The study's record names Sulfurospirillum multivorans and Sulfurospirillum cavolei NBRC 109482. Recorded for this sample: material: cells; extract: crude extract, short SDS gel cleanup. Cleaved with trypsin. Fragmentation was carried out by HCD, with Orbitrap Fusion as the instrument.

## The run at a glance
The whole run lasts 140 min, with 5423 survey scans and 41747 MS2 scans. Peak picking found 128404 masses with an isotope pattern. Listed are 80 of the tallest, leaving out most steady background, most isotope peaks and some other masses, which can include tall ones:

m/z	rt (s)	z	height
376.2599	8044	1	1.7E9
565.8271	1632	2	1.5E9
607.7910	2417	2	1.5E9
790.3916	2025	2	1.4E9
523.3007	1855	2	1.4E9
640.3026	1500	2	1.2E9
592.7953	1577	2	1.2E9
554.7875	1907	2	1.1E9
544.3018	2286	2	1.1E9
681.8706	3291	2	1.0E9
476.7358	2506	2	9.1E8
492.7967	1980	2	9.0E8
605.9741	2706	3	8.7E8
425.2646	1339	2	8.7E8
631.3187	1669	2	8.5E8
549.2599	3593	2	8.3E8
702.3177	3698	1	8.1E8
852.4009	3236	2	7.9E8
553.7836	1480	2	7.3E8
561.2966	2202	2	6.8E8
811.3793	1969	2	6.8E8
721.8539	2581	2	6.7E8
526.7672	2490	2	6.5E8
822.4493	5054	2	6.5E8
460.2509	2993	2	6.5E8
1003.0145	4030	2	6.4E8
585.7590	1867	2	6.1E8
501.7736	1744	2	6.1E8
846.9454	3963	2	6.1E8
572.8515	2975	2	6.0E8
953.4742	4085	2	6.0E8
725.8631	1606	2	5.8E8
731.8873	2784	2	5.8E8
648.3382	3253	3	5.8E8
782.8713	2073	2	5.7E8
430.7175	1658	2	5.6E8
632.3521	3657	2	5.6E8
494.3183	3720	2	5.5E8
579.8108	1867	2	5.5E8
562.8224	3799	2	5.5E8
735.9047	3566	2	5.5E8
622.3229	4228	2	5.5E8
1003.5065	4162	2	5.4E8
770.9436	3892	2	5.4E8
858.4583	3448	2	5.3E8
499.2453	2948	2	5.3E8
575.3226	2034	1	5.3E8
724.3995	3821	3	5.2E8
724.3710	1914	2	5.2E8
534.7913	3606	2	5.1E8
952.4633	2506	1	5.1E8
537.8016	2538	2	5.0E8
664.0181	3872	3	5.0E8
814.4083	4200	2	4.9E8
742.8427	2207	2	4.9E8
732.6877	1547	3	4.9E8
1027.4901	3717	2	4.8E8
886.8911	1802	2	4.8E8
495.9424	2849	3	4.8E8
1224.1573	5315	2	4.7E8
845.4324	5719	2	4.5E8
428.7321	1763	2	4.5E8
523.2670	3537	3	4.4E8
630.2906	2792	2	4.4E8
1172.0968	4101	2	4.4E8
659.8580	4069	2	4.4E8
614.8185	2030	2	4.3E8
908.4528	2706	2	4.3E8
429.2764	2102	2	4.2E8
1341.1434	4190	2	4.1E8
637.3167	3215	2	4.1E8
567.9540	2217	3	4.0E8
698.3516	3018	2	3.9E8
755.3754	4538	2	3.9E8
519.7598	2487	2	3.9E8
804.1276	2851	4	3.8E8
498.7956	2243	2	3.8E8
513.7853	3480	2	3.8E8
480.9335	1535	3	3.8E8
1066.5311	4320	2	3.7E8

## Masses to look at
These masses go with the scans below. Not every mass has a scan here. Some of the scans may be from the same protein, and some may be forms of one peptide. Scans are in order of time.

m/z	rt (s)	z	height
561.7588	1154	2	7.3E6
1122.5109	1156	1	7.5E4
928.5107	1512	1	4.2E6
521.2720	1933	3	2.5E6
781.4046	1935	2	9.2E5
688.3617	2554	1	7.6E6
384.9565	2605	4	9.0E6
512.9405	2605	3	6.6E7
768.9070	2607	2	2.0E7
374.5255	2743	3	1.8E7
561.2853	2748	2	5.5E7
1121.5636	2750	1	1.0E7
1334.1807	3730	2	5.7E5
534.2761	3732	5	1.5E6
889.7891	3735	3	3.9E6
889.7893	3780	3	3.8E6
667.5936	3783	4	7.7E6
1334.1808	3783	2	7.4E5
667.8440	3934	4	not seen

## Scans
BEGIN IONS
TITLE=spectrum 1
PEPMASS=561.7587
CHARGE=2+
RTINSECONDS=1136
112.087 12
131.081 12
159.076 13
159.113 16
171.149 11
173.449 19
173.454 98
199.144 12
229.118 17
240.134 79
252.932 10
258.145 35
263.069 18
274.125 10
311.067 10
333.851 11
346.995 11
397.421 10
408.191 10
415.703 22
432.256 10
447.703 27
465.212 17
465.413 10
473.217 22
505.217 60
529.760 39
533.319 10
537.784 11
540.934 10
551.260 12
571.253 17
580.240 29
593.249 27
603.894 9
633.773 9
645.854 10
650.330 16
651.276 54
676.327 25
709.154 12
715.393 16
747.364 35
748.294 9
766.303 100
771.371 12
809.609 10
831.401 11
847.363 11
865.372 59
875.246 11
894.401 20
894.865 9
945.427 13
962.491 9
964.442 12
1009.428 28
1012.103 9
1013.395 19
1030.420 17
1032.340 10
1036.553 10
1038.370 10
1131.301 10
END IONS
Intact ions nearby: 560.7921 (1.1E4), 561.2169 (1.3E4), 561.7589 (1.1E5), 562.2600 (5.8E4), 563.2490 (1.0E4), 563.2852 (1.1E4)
Putative peptide: GTVVDADGC[+57.0215]TK
Chance of being right: 0.99
Runners-up: none in contention
Protein: Outer membrane peptidoglycan-binding protein (SMUL_2633, A0AA86ANZ5)
Peak labels: {"y(3)": 408.191, "y(4)": 465.212, "y(5)": 580.240, "y(6)": 651.276, "y(7)": 766.303, "y(8)": 865.372, "y(9)": 964.442, "b(2)": 159.076, "b(3)": 258.145, "y(7)-H2O": 748.294, "y(8)-H2O": 847.363, "b(3)-H2O": 240.134, "a(2)": 131.081}

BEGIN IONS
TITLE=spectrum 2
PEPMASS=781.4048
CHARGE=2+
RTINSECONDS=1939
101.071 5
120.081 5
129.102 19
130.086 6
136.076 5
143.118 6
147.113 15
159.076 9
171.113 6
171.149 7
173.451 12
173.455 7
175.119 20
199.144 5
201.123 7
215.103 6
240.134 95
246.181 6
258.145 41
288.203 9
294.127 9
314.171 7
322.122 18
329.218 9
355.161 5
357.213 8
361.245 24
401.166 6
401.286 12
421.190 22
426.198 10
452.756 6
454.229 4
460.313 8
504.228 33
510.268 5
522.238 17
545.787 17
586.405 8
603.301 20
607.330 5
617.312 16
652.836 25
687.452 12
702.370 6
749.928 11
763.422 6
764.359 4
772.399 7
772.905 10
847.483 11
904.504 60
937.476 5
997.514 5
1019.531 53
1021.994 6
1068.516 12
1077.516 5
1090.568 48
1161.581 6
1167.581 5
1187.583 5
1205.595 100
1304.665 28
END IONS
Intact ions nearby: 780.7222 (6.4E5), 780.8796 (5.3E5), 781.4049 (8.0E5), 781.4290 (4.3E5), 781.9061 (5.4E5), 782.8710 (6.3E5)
Relative to scan 1, the neutral mass is about 439.29 Da heavier. Recurring here: scan 1's b(2) and b(3). Shifted by that mass: that scan's y(3) to 847.483 (y(6) here), y(4) to 904.504 (y(7) here), y(5) to 1019.531 (y(8) here), y(6) to 1090.568 (y(9) here), y(7) to 1205.595 (y(10) here).
Putative peptide: GTVVDADGC[+57.0215]TK[+57.0215]IIR
Chance of being right: 0.90
Runners-up: none in contention
Protein: Outer membrane peptidoglycan-binding protein (SMUL_2633, A0AA86ANZ5)
Peak labels: {"y(1)": 175.119, "y(2)": 288.203, "y(3)": 401.286, "y(4)": 586.405, "y(5)": 687.452, "y(6)": 847.483, "y(7)": 904.504, "y(7)^2": 452.756, "y(8)": 1019.531, "y(8)^2": 510.268, "y(9)": 1090.568, "y(9)^2": 545.787, "y(10)": 1205.595, "y(10)^2": 603.301, "y(11)": 1304.665, "y(11)^2": 652.836, "y(12)^2": 702.370, "b(2)": 159.076, "b(3)": 258.145, "b(4)": 357.213, "y(10)-H2O": 1187.583, "b(3)-H2O": 240.134, "b(5)-H2O": 454.229, "a(4)": 329.218, "precursor-H2O^2": 772.399, "internal VV-CO": 171.149, "internal VV": 199.144, "internal TV": 201.123, "internal VD": 215.103, "internal VVD": 314.171, "internal VDAD": 401.166, "precursor-H2O^2 isotope": 772.905}

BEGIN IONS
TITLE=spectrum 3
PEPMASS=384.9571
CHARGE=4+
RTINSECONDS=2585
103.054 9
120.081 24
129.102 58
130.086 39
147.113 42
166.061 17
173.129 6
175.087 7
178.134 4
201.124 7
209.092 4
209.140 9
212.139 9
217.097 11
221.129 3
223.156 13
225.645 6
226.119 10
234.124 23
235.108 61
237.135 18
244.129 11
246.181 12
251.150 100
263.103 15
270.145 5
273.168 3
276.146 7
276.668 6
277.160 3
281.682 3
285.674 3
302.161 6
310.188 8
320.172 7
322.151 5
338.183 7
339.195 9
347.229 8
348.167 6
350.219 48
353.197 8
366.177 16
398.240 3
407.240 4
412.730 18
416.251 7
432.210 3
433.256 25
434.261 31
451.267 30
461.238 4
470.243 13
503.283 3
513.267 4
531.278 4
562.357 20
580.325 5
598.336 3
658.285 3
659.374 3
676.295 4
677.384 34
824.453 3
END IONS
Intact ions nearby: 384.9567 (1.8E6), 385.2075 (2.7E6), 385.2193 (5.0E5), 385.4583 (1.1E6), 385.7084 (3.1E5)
Putative peptide: LHVTFDFDKSTVK
Chance of being right: 0.99
Runners-up: none in contention
Protein: Outer membrane peptidoglycan-binding protein (SMUL_2633, A0AA86ANZ5)
Peak labels: {"y(1)": 147.113, "y(2)": 246.181, "y(3)": 347.229, "y(4)": 434.261, "y(5)": 562.357, "y(5)^2": 281.682, "y(6)": 677.384, "y(6)^2": 339.195, "y(7)": 824.453, "y(7)^2": 412.730, "y(8)^2": 470.243, "b(2)": 251.150, "b(3)": 350.219, "b(4)": 451.267, "b(5)": 598.336, "y(1)-H2O": 129.102, "y(1)-NH3": 130.086, "y(4)-H2O": 416.251, "y(5)-NH3^2": 273.168, "y(6)-H2O": 659.374, "y(8)-H2O^2": 461.238, "b(4)-H2O": 433.256, "b(5)-H2O": 580.325, "a(2)": 223.156, "internal VT-CO": 173.129, "internal VT": 201.124, "internal HV-CO": 209.140, "internal FD-CO": 235.108, "internal HV": 237.135, "internal DK": 244.129, "internal FD": 263.103, "internal HVT-H2O": 320.172, "internal HVT": 338.183, "internal DKST": 432.210, "F immonium": 120.081}

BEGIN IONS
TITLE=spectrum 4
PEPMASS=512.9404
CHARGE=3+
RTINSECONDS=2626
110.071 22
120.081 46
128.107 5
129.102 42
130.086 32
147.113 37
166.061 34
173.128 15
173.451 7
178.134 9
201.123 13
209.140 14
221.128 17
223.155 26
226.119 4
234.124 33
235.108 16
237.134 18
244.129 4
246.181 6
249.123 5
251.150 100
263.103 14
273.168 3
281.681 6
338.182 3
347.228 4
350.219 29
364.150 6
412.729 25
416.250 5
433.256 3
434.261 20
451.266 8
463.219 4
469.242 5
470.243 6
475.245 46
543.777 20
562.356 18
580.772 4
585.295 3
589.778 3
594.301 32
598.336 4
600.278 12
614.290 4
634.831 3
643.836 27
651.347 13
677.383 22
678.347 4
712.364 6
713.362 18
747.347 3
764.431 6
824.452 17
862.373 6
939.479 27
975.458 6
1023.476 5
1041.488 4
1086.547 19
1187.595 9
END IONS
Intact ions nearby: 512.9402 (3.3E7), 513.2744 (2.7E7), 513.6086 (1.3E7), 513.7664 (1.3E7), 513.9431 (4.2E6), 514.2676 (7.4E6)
Same neutral mass as scan 3, in a different charge state. The peaks in common include scan 3's y(3), y(4), y(5), y(5)^2, y(6), y(7), y(7)^2 and y(8)^2.
Putative peptide: LHVTFDFDKSTVK
Chance of being right: 0.99
Runners-up: none in contention
Protein: Outer membrane peptidoglycan-binding protein (SMUL_2633, A0AA86ANZ5)
Peak labels: {"y(1)": 147.113, "y(2)": 246.181, "y(3)": 347.228, "y(4)": 434.261, "y(5)": 562.356, "y(5)^2": 281.681, "y(6)": 677.383, "y(7)": 824.452, "y(7)^2": 412.729, "y(8)": 939.479, "y(8)^2": 470.243, "y(9)": 1086.547, "y(9)^2": 543.777, "y(10)": 1187.595, "y(10)^2": 594.301, "y(11)^2": 643.836, "y(12)^2": 712.364, "y(12)^3": 475.245, "b(2)": 251.150, "b(3)": 350.219, "b(4)": 451.266, "b(5)": 598.336, "b(6)": 713.362, "b(8)": 975.458, "y(1)-H2O": 129.102, "y(1)-NH3": 130.086, "y(4)-H2O": 416.250, "y(5)-NH3^2": 273.168, "y(10)-H2O^2": 585.295, "y(11)-H2O^2": 634.831, "b(4)-H2O": 433.256, "a(2)": 223.155, "internal VT-CO": 173.128, "internal VT": 201.123, "internal HV-CO": 209.140, "internal TF-CO": 221.128, "internal FD-CO": 235.108, "internal HV": 237.134, "internal DK": 244.129, "internal TF": 249.123, "internal FD": 263.103, "internal HVT": 338.182, "internal TFD": 364.150, "internal VTFD": 463.219, "H immonium": 110.071, "F immonium": 120.081}

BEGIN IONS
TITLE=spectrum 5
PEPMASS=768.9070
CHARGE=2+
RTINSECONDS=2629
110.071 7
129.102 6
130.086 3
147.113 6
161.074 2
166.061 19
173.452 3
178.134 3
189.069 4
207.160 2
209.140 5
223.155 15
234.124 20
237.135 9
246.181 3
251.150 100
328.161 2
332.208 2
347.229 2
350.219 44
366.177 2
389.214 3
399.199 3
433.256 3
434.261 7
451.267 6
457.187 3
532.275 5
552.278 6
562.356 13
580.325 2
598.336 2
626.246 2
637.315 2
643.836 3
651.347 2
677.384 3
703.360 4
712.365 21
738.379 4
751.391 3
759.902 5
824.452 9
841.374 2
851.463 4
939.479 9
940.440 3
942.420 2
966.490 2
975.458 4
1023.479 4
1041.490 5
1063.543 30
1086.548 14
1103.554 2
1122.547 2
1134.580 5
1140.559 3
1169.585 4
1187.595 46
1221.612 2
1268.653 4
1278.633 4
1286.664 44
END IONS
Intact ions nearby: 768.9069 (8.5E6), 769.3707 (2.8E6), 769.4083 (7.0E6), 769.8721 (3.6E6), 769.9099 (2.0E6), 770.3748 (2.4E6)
Same neutral mass as scan 4, at another charge and at about the same time. Recurring here: scan 4's y(5), y(6), y(7), y(8), y(9), y(10), y(11)^2 and y(12)^2.
Putative peptide: LHVTFDFDKSTVK
Chance of being right: 0.99
Runners-up: none in contention
Protein: Outer membrane peptidoglycan-binding protein (SMUL_2633, A0AA86ANZ5)
Peak labels: {"y(1)": 147.113, "y(2)": 246.181, "y(3)": 347.229, "y(4)": 434.261, "y(5)": 562.356, "y(6)": 677.384, "y(7)": 824.452, "y(8)": 939.479, "y(9)": 1086.548, "y(10)": 1187.595, "y(11)": 1286.664, "y(11)^2": 643.836, "y(12)^2": 712.365, "b(2)": 251.150, "b(3)": 350.219, "b(4)": 451.267, "b(5)": 598.336, "b(8)": 975.458, "b(9)": 1103.554, "b(9)^2": 552.278, "y(1)-H2O": 129.102, "y(1)-NH3": 130.086, "y(10)-H2O": 1169.585, "y(11)-H2O": 1268.653, "y(12)-H2O^2": 703.360, "b(3)-H2O": 332.208, "b(4)-H2O": 433.256, "b(5)-H2O": 580.325, "b(11)-H2O^2": 637.315, "a(2)": 223.155, "precursor-H2O^2": 759.902, "internal HV-CO": 209.140, "internal HV": 237.135, "H immonium": 110.071}
Probable co-eluting peptide: GMAGSAPDLSVYGNAK, charge 2, m/z 769.37; its peaks: b(2) 189.069, y(4) 389.214, y(6) 651.347, y(7) 738.379, y(8) 851.463, y(9) 966.490, y(10) 1063.543, y(11) 1134.580, y(12) 1221.612, y(13) 1278.633

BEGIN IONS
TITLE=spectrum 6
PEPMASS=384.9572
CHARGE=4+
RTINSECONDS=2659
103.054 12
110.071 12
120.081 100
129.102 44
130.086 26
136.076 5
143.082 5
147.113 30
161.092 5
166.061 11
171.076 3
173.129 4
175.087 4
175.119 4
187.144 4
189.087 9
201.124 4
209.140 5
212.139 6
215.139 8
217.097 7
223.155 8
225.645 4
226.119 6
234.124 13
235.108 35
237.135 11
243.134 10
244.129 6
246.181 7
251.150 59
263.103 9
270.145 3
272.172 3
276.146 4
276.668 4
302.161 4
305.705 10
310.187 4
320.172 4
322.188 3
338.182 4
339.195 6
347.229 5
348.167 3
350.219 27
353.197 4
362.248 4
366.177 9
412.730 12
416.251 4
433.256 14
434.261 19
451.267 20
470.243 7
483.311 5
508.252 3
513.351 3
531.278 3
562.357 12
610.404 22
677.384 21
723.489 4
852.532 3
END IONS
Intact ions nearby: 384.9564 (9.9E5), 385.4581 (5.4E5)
Same neutral mass as scan 5, in a different charge state. The peaks in common include that scan's b(3), b(4), y(1), y(2), y(3), y(4), y(5) and y(6).
Putative peptide: LHVTFDFDKSTVK
Chance of being right: 0.99
Runners-up: none in contention
Protein: Outer membrane peptidoglycan-binding protein (SMUL_2633, A0AA86ANZ5)
Peak labels: {"y(1)": 147.113, "y(2)": 246.181, "y(3)": 347.229, "y(4)": 434.261, "y(5)": 562.357, "y(6)": 677.384, "y(6)^2": 339.195, "y(7)^2": 412.730, "y(8)^2": 470.243, "b(2)": 251.150, "b(3)": 350.219, "b(4)": 451.267, "y(1)-H2O": 129.102, "y(1)-NH3": 130.086, "y(4)-H2O": 416.251, "b(4)-H2O": 433.256, "a(2)": 223.155, "internal ST-CO": 161.092, "internal ST-H2O": 171.076, "internal VT-CO": 173.129, "internal ST": 189.087, "internal VT": 201.124, "internal HV-CO": 209.140, "internal FD-CO": 235.108, "internal HV": 237.135, "internal DK": 244.129, "internal FD": 263.103, "internal HVT-H2O": 320.172, "internal HVT": 338.182, "H immonium": 110.071, "F immonium": 120.081}

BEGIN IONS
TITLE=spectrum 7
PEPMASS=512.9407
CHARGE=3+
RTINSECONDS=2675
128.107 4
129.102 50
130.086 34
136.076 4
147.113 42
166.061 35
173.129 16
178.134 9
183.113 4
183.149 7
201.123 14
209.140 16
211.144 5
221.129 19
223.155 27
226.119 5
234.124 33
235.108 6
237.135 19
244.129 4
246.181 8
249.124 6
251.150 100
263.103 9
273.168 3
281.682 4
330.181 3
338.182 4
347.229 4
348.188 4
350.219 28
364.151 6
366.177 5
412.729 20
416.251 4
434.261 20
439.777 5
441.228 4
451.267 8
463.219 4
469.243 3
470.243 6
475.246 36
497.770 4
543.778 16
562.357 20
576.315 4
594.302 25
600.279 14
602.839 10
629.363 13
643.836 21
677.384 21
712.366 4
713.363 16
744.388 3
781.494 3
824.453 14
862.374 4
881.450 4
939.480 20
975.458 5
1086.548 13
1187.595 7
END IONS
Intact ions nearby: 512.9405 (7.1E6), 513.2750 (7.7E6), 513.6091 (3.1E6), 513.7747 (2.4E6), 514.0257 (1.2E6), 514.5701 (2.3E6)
Same neutral mass as scan 6, in a different charge state and at about the same time. Shared peaks include that scan's y(1), y(2), y(3), y(4), y(5), y(6), y(7)^2 and y(8)^2.
Putative peptide: LHVTFDFDKSTVK
Chance of being right: 0.99
Runners-up: none in contention
Protein: Outer membrane peptidoglycan-binding protein (SMUL_2633, A0AA86ANZ5)
Peak labels: {"y(1)": 147.113, "y(2)": 246.181, "y(3)": 347.229, "y(4)": 434.261, "y(5)": 562.357, "y(5)^2": 281.682, "y(6)": 677.384, "y(7)": 824.453, "y(7)^2": 412.729, "y(8)": 939.480, "y(8)^2": 470.243, "y(9)": 1086.548, "y(9)^2": 543.778, "y(10)": 1187.595, "y(10)^2": 594.302, "y(11)^2": 643.836, "y(12)^2": 712.366, "y(12)^3": 475.246, "b(2)": 251.150, "b(3)": 350.219, "b(4)": 451.267, "b(6)": 713.363, "b(8)": 975.458, "y(1)-H2O": 129.102, "y(1)-NH3": 130.086, "y(4)-H2O": 416.251, "y(5)-NH3^2": 273.168, "a(2)": 223.155, "internal VT-CO": 173.129, "internal VT-H2O": 183.113, "internal VT": 201.123, "internal HV-CO": 209.140, "internal TF-CO": 221.129, "internal FD-CO": 235.108, "internal HV": 237.135, "internal DK": 244.129, "internal TF": 249.124, "internal FD": 263.103, "internal HVT": 338.182, "internal TFD": 364.151, "internal VTFD": 463.219}

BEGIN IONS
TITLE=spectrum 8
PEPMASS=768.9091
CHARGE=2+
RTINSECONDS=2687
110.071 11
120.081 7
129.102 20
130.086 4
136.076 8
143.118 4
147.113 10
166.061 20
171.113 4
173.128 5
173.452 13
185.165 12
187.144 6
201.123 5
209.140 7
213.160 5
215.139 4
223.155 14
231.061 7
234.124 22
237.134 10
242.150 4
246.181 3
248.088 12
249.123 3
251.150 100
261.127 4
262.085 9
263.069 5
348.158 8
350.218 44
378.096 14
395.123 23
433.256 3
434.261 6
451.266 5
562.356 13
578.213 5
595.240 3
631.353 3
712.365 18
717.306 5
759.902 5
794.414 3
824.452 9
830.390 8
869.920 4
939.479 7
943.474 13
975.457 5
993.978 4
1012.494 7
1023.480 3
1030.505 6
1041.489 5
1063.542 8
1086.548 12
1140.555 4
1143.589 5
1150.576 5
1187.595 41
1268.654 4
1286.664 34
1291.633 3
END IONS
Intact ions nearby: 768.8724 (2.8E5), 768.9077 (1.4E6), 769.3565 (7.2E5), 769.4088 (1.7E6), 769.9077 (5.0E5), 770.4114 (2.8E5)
Same neutral mass as scan 7, in a different charge state and at about the same time. Recurring here: that scan's y(2), y(4), y(5), y(7), y(8), y(9), y(10) and y(12)^2.
Putative peptide: LHVTFDFDKSTVK
Chance of being right: 0.99
Runners-up: none in contention
Protein: Outer membrane peptidoglycan-binding protein (SMUL_2633, A0AA86ANZ5)
Peak labels: {"y(1)": 147.113, "y(2)": 246.181, "y(4)": 434.261, "y(5)": 562.356, "y(7)": 824.452, "y(8)": 939.479, "y(9)": 1086.548, "y(10)": 1187.595, "y(11)": 1286.664, "y(12)^2": 712.365, "b(2)": 251.150, "b(3)": 350.218, "b(4)": 451.266, "b(8)": 975.457, "b(11)": 1291.633, "y(1)-H2O": 129.102, "y(1)-NH3": 130.086, "y(11)-H2O": 1268.654, "b(4)-H2O": 433.256, "a(2)": 223.155, "precursor-H2O^2": 759.902, "internal VT-CO": 173.128, "internal VT": 201.123, "internal HV-CO": 209.140, "internal HV": 237.134, "internal TF": 249.123, "H immonium": 110.071, "F immonium": 120.081}
Probable co-eluting peptide: TKDNEELLSIM[+15.9949]ND, charge 2, m/z 769.36; its peaks: y(2) 248.088, y(3) 395.123, y(5) 595.240, b(6) 717.306, b(7) 830.390, b(8) 943.474, b(9) 1030.505, b(10) 1143.589

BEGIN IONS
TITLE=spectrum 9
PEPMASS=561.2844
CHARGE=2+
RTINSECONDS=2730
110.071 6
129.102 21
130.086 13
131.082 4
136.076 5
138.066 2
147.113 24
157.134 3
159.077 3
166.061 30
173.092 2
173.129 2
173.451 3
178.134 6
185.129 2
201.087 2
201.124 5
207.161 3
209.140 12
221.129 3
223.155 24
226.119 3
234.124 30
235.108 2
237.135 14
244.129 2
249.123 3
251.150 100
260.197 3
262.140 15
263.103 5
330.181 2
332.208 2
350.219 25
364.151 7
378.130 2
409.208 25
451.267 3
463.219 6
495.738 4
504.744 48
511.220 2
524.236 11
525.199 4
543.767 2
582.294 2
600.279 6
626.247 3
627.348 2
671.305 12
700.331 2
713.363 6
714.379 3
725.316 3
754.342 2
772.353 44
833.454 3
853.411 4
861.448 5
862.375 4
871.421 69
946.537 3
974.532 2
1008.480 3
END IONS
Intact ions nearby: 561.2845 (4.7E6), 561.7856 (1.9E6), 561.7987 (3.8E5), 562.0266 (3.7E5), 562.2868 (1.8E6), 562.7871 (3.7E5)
Against scan 3, this peptide measures about 415.25 Da lighter. Recurring here: that scan's b(2), b(3), b(4) and y(1). Shifted by that mass: that scan's y(6) to 262.140 (y(2) here), y(7) to 409.208 (y(3) here).
Putative peptide: LHVTFDFDK
Chance of being right: 0.99
Runners-up: none in contention
Protein: Outer membrane peptidoglycan-binding protein (SMUL_2633, A0AA86ANZ5)
Peak labels: {"y(1)": 147.113, "y(2)": 262.140, "y(3)": 409.208, "y(4)": 524.236, "y(5)": 671.305, "y(6)": 772.353, "y(7)": 871.421, "y(8)": 1008.480, "y(8)^2": 504.744, "b(2)": 251.150, "b(3)": 350.219, "b(4)": 451.267, "b(6)": 713.363, "y(1)-H2O": 129.102, "y(1)-NH3": 130.086, "y(2)-H2O": 244.129, "y(6)-H2O": 754.342, "y(7)-H2O": 853.411, "y(8)-H2O^2": 495.738, "b(3)-H2O": 332.208, "a(2)": 223.155, "internal VT-CO": 173.129, "internal VT": 201.124, "internal HV-CO": 209.140, "internal TF-CO": 221.129, "internal FD-CO": 235.108, "internal HV": 237.135, "internal TF": 249.123, "internal FD": 263.103, "internal TFD": 364.151, "internal DFD": 378.130, "internal VTFD": 463.219, "internal TFDF": 511.220, "internal FDFD": 525.199, "H immonium": 110.071}

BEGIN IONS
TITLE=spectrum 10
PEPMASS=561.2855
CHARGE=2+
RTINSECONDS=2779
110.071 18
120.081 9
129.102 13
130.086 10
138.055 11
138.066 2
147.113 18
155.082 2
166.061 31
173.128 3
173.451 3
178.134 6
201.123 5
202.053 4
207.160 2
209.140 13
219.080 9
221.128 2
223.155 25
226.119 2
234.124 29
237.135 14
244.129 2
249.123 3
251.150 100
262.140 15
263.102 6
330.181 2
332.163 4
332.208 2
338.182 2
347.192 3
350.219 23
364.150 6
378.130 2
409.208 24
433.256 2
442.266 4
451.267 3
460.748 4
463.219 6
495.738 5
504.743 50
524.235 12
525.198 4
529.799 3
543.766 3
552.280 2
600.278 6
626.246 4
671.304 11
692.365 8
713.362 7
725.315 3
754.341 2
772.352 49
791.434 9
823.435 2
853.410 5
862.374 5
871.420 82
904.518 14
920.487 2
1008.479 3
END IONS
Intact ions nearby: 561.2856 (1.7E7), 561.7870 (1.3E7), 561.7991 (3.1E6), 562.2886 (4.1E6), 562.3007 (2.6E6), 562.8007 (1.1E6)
Same precursor as scan 9. Recurring here: scan 9's y(2), y(3), y(4), y(5), y(6), y(7), y(8) and y(8)^2.
Putative peptide: LHVTFDFDK
Chance of being right: 0.99
Runners-up: none in contention
Protein: Outer membrane peptidoglycan-binding protein (SMUL_2633, A0AA86ANZ5)
Peak labels: {"y(1)": 147.113, "y(2)": 262.140, "y(3)": 409.208, "y(4)": 524.235, "y(5)": 671.304, "y(6)": 772.352, "y(7)": 871.420, "y(8)": 1008.479, "y(8)^2": 504.743, "b(2)": 251.150, "b(3)": 350.219, "b(4)": 451.267, "b(6)": 713.362, "y(1)-H2O": 129.102, "y(1)-NH3": 130.086, "y(2)-H2O": 244.129, "y(6)-H2O": 754.341, "y(7)-H2O": 853.410, "y(8)-H2O^2": 495.738, "b(3)-H2O": 332.208, "b(4)-H2O": 433.256, "a(2)": 223.155, "precursor-H2O^2": 552.280, "internal VT-CO": 173.128, "internal VT": 201.123, "internal HV-CO": 209.140, "internal TF-CO": 221.128, "internal HV": 237.135, "internal TF": 249.123, "internal FD": 263.102, "internal HVT": 338.182, "internal TFD": 364.150, "internal DFD": 378.130, "internal VTFD": 463.219, "internal FDFD": 525.198, "H immonium": 110.071, "F immonium": 120.081}

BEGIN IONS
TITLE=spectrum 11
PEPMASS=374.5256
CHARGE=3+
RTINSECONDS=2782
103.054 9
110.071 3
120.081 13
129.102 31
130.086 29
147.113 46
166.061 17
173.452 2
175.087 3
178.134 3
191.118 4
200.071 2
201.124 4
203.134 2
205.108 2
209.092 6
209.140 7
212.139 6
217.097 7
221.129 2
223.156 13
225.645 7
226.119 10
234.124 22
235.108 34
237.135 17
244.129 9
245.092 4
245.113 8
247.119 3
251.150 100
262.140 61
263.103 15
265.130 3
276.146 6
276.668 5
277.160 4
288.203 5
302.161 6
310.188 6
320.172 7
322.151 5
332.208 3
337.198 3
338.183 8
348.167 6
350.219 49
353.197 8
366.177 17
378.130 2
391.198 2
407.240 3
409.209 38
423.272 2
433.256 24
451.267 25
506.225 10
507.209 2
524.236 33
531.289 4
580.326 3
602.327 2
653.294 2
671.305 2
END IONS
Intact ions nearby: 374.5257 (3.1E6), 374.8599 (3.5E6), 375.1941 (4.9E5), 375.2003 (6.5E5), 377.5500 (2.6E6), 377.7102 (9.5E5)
The same neutral mass as scan 9, in a different charge state. Recurring here: scan 9's b(2), b(3), b(4), y(1), y(2), y(3), y(4) and y(5).
Putative peptide: LHVTFDFDK
Chance of being right: 0.99
Runners-up: none in contention
Protein: Outer membrane peptidoglycan-binding protein (SMUL_2633, A0AA86ANZ5)
Peak labels: {"y(1)": 147.113, "y(2)": 262.140, "y(3)": 409.209, "y(3)^2": 205.108, "y(4)": 524.236, "y(5)": 671.305, "b(2)": 251.150, "b(3)": 350.219, "b(4)": 451.267, "y(1)-H2O": 129.102, "y(1)-NH3": 130.086, "y(2)-H2O": 244.129, "y(2)-NH3": 245.113, "y(3)-H2O": 391.198, "y(4)-H2O": 506.225, "y(4)-NH3": 507.209, "y(5)-H2O": 653.294, "b(3)-H2O": 332.208, "b(4)-H2O": 433.256, "b(5)-H2O": 580.326, "a(2)": 223.156, "a(4)": 423.272, "internal VT": 201.124, "internal HV-CO": 209.140, "internal FD-CO": 235.108, "internal HV": 237.135, "internal FD": 263.103, "internal HVT-H2O": 320.172, "internal HVT": 338.183, "internal DFD": 378.130, "H immonium": 110.071, "F immonium": 120.081}

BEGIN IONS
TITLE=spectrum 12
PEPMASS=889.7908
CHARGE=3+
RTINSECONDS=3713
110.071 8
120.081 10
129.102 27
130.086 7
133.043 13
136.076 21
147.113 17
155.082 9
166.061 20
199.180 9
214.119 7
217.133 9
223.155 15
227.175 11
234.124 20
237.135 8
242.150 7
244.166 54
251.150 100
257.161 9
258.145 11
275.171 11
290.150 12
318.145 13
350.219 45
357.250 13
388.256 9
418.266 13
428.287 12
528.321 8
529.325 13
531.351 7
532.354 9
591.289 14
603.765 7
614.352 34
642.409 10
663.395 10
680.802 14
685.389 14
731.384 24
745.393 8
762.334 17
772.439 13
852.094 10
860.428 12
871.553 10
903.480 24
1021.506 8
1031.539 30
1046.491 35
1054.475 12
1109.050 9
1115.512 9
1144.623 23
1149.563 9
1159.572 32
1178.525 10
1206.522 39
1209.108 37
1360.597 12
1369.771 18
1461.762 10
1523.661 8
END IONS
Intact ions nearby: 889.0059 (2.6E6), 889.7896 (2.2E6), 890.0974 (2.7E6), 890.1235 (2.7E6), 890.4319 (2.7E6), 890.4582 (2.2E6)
Relative to scan 8, the neutral mass is about 1130.55 Da heavier. The peaks in common include scan 8's b(2), b(3) and y(1).
Putative peptide: LHVTFDFDKSTVKQEFMPEIQK
Chance of being right: 0.99
Runners-up: none in contention
Protein: Outer membrane peptidoglycan-binding protein (SMUL_2633, A0AA86ANZ5)
Peak labels: {"y(1)": 147.113, "y(2)": 275.171, "y(3)": 388.256, "y(5)": 614.352, "y(6)": 745.393, "y(8)": 1021.506, "y(9)": 1149.563, "y(18)^2": 1109.050, "y(19)^2": 1159.572, "y(20)^2": 1209.108, "y(21)^3": 852.094, "b(2)": 251.150, "b(3)": 350.219, "b(7)": 860.428, "y(1)-H2O": 129.102, "y(1)-NH3": 130.086, "y(2)-H2O": 257.161, "y(2)-NH3": 258.145, "b(4)-H2O^2": 217.133, "a(2)": 223.155, "H immonium": 110.071, "F immonium": 120.081}

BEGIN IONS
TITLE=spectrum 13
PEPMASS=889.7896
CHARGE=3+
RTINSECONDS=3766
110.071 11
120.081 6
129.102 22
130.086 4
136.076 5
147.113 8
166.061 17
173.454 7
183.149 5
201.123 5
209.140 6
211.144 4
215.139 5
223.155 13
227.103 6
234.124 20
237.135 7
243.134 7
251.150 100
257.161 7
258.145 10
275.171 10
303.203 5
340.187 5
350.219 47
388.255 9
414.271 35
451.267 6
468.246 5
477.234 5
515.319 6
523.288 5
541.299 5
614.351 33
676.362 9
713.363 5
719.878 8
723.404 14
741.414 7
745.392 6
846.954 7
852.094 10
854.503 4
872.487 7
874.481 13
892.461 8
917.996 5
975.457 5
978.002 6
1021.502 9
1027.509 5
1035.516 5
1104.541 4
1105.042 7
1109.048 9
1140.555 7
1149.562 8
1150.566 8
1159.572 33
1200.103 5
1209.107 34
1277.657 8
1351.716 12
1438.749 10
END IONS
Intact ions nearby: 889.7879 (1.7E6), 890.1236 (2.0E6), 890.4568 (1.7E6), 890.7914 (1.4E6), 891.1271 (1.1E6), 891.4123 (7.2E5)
Same precursor as scan 12. Recurring here: scan 12's y(5), y(6), y(8), y(9), y(18)^2, y(19)^2, y(20)^2 and y(21)^3.
Putative peptide: LHVTFDFDKSTVKQEFMPEIQK
Chance of being right: 0.99
Runners-up: none in contention
Protein: Outer membrane peptidoglycan-binding protein (SMUL_2633, A0AA86ANZ5)
Peak labels: {"y(1)": 147.113, "y(2)": 275.171, "y(3)": 388.255, "y(5)": 614.351, "y(6)": 745.392, "y(7)": 892.461, "y(8)": 1021.502, "y(9)": 1149.562, "y(10)": 1277.657, "y(14)^2": 846.954, "y(16)^2": 978.002, "y(17)^2": 1035.516, "y(18)^2": 1109.048, "y(19)^2": 1159.572, "y(20)^2": 1209.107, "y(21)^3": 852.094, "b(2)": 251.150, "b(3)": 350.219, "b(4)": 451.267, "b(6)": 713.363, "b(8)": 975.457, "b(17)^2": 1027.509, "b(19)^2": 1140.555, "y(1)-H2O": 129.102, "y(1)-NH3": 130.086, "y(2)-H2O": 257.161, "y(2)-NH3": 258.145, "y(19)-H2O^2": 1150.566, "y(20)-H2O^2": 1200.103, "a(2)": 223.155, "internal VT": 201.123, "internal HV-CO": 209.140, "internal EI-CO": 215.139, "internal PE": 227.103, "internal HV": 237.135, "internal EI": 243.134, "internal PEI": 340.187, "internal PEIQ": 468.246, "H immonium": 110.071, "F immonium": 120.081}

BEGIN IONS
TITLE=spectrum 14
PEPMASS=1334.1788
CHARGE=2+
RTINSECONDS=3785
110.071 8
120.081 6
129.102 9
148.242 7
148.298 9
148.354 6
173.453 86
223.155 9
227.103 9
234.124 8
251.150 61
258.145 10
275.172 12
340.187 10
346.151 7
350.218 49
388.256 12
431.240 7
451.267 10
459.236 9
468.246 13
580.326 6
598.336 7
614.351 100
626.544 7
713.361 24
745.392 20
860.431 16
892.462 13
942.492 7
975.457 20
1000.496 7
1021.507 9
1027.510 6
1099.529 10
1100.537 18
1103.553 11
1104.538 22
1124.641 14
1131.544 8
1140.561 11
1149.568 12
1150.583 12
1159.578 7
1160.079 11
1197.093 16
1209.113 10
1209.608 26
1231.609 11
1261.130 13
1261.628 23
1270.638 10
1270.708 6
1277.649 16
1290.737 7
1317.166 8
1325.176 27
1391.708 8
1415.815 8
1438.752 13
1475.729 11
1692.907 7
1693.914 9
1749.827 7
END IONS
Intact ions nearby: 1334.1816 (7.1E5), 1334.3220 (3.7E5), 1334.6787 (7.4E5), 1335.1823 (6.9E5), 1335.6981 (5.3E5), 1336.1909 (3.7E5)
The same neutral mass as scan 13, in a different charge state and at about the same time. The peaks in common include that scan's y(5), y(6), y(7), y(8), y(9), y(10), y(19)^2 and y(20)^2.
Putative peptide: LHVTFDFDKSTVKQEFMPEIQK
Chance of being right: 0.99
Runners-up: none in contention
Protein: Outer membrane peptidoglycan-binding protein (SMUL_2633, A0AA86ANZ5)
Peak labels: {"y(2)": 275.172, "y(3)": 388.256, "y(5)": 614.351, "y(6)": 745.392, "y(7)": 892.462, "y(8)": 1021.507, "y(9)": 1149.568, "y(10)": 1277.649, "y(14)": 1692.907, "y(19)^2": 1159.578, "y(20)^2": 1209.113, "b(2)": 251.150, "b(3)": 350.218, "b(4)": 451.267, "b(5)": 598.336, "b(6)": 713.361, "b(7)": 860.431, "b(8)": 975.457, "b(9)": 1103.553, "b(17)^2": 1027.510, "b(19)^2": 1140.561, "b(20)^2": 1197.093, "b(21)^2": 1261.130, "y(1)-H2O": 129.102, "y(2)-NH3": 258.145, "y(9)-H2O": 1131.544, "y(18)-NH3^2": 1100.537, "y(19)-H2O^2": 1150.583, "b(5)-H2O": 580.326, "a(2)": 223.155, "precursor-H2O^2": 1325.176, "internal PE": 227.103, "internal PEI": 340.187, "internal PEIQ": 468.246, "H immonium": 110.071, "F immonium": 120.081, "y(19)^2 isotope": 1160.079, "y(20)^2 isotope": 1209.608, "b(21)^2 isotope": 1261.628, "y(14) isotope": 1693.914}

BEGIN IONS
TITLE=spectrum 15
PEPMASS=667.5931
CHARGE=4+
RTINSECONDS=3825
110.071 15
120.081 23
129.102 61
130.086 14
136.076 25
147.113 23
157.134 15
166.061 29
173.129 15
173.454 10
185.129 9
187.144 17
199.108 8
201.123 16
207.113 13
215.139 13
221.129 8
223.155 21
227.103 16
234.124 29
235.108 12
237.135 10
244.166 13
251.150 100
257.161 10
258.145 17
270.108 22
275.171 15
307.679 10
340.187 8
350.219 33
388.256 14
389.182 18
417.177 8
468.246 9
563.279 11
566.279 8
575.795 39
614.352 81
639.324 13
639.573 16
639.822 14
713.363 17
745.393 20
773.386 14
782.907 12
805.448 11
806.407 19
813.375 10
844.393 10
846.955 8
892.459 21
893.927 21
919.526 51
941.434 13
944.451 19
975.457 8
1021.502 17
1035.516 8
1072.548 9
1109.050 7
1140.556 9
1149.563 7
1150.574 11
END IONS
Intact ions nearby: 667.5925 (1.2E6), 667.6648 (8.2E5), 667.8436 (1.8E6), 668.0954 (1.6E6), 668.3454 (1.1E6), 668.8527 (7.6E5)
Same neutral mass as scan 14, in a different charge state. Shared peaks include that scan's b(19)^2, y(2), y(3), y(5), y(6), y(7), y(8) and y(9).
Putative peptide: LHVTFDFDKSTVKQEFMPEIQK
Chance of being right: 0.99
Runners-up: none in contention
Protein: Outer membrane peptidoglycan-binding protein (SMUL_2633, A0AA86ANZ5)
Peak labels: {"y(1)": 147.113, "y(2)": 275.171, "y(3)": 388.256, "y(5)": 614.352, "y(5)^2": 307.679, "y(6)": 745.393, "y(7)": 892.459, "y(8)": 1021.502, "y(9)": 1149.563, "y(13)^2": 782.907, "y(14)^2": 846.955, "y(17)^2": 1035.516, "y(18)^2": 1109.050, "y(19)^3": 773.386, "y(20)^3": 806.407, "y(21)^4": 639.324, "b(2)": 251.150, "b(3)": 350.219, "b(6)": 713.363, "b(8)": 975.457, "b(19)^2": 1140.556, "y(1)-H2O": 129.102, "y(1)-NH3": 130.086, "y(2)-H2O": 257.161, "y(2)-NH3": 258.145, "y(9)-H2O^2": 566.279, "y(19)-H2O^2": 1150.574, "a(2)": 223.155, "internal VT-CO": 173.129, "internal PE-CO": 199.108, "internal VT": 201.123, "internal PE": 227.103, "internal HV": 237.135, "internal PEI": 340.187, "internal PEIQ": 468.246, "H immonium": 110.071, "F immonium": 120.081, "y(21)^4 isotope": 639.573, "y(21)^4 2nd isotope": 639.822}

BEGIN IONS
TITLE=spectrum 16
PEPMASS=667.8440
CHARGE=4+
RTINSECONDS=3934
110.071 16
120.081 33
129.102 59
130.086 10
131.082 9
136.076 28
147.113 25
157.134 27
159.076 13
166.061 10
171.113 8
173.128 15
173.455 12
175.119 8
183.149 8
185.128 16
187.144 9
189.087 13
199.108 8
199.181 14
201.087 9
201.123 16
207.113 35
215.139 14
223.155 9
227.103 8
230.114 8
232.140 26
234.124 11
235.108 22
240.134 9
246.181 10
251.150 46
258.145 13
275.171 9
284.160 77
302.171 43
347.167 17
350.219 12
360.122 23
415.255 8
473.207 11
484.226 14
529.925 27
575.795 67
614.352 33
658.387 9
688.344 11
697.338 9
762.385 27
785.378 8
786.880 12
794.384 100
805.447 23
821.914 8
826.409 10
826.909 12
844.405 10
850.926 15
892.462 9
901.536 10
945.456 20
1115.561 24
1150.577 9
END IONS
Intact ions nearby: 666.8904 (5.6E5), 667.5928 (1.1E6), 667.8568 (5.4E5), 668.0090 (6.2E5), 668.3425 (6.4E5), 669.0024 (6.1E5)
Putative peptide: LHVTFDFDKSTVKQEFMPEIQK at M+1
Chance of being right: 0.90
Runners-up: none in contention
Protein: Outer membrane peptidoglycan-binding protein (SMUL_2633, A0AA86ANZ5)
Peak labels: {"y(1)": 147.113, "y(2)": 275.171, "y(5)": 614.352, "y(7)": 892.462, "b(2)": 251.150, "b(3)": 350.219, "y(1)-H2O": 129.102, "y(1)-NH3": 130.086, "y(2)-NH3": 258.145, "y(19)-H2O^2": 1150.577, "a(2)": 223.155, "H immonium": 110.071, "F immonium": 120.081}

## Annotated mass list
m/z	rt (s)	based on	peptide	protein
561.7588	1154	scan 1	GTVVDADGC[+57.0215]TK	Outer membrane peptidoglycan-binding protein (A0AA86ANZ5)
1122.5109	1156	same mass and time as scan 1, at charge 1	GTVVDADGC[+57.0215]TK	Outer membrane peptidoglycan-binding protein (A0AA86ANZ5)
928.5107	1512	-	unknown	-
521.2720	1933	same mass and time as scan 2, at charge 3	GTVVDADGC[+57.0215]TK[+57.0215]IIR	Outer membrane peptidoglycan-binding protein (A0AA86ANZ5)
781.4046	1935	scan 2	GTVVDADGC[+57.0215]TK[+57.0215]IIR	Outer membrane peptidoglycan-binding protein (A0AA86ANZ5)
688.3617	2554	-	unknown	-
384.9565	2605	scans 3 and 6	LHVTFDFDKSTVK	Outer membrane peptidoglycan-binding protein (A0AA86ANZ5)
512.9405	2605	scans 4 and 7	LHVTFDFDKSTVK	Outer membrane peptidoglycan-binding protein (A0AA86ANZ5)
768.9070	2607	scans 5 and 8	LHVTFDFDKSTVK	Outer membrane peptidoglycan-binding protein (A0AA86ANZ5)
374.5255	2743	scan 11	LHVTFDFDK	Outer membrane peptidoglycan-binding protein (A0AA86ANZ5)
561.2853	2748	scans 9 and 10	LHVTFDFDK	Outer membrane peptidoglycan-binding protein (A0AA86ANZ5)
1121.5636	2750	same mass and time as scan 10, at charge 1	LHVTFDFDK	Outer membrane peptidoglycan-binding protein (A0AA86ANZ5)
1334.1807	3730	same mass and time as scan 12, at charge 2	LHVTFDFDKSTVKQEFMPEIQK	Outer membrane peptidoglycan-binding protein (A0AA86ANZ5)
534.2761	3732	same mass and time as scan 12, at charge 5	LHVTFDFDKSTVKQEFMPEIQK	Outer membrane peptidoglycan-binding protein (A0AA86ANZ5)
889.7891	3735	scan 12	LHVTFDFDKSTVKQEFMPEIQK	Outer membrane peptidoglycan-binding protein (A0AA86ANZ5)
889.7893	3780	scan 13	LHVTFDFDKSTVKQEFMPEIQK	Outer membrane peptidoglycan-binding protein (A0AA86ANZ5)
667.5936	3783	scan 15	LHVTFDFDKSTVKQEFMPEIQK	Outer membrane peptidoglycan-binding protein (A0AA86ANZ5)
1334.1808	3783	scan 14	LHVTFDFDKSTVKQEFMPEIQK	Outer membrane peptidoglycan-binding protein (A0AA86ANZ5)
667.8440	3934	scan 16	LHVTFDFDKSTVKQEFMPEIQK at M+1	Outer membrane peptidoglycan-binding protein (A0AA86ANZ5)

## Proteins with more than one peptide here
- Scans 1, 2, 3, 4, 5, 6, 7, 8, 9, 10, 11, 12, 13, 14, 15 and 16: 5 peptides of Outer membrane peptidoglycan-binding protein (SMUL_2633, A0AA86ANZ5). These scans cover residues 216-251 of its 336 residues.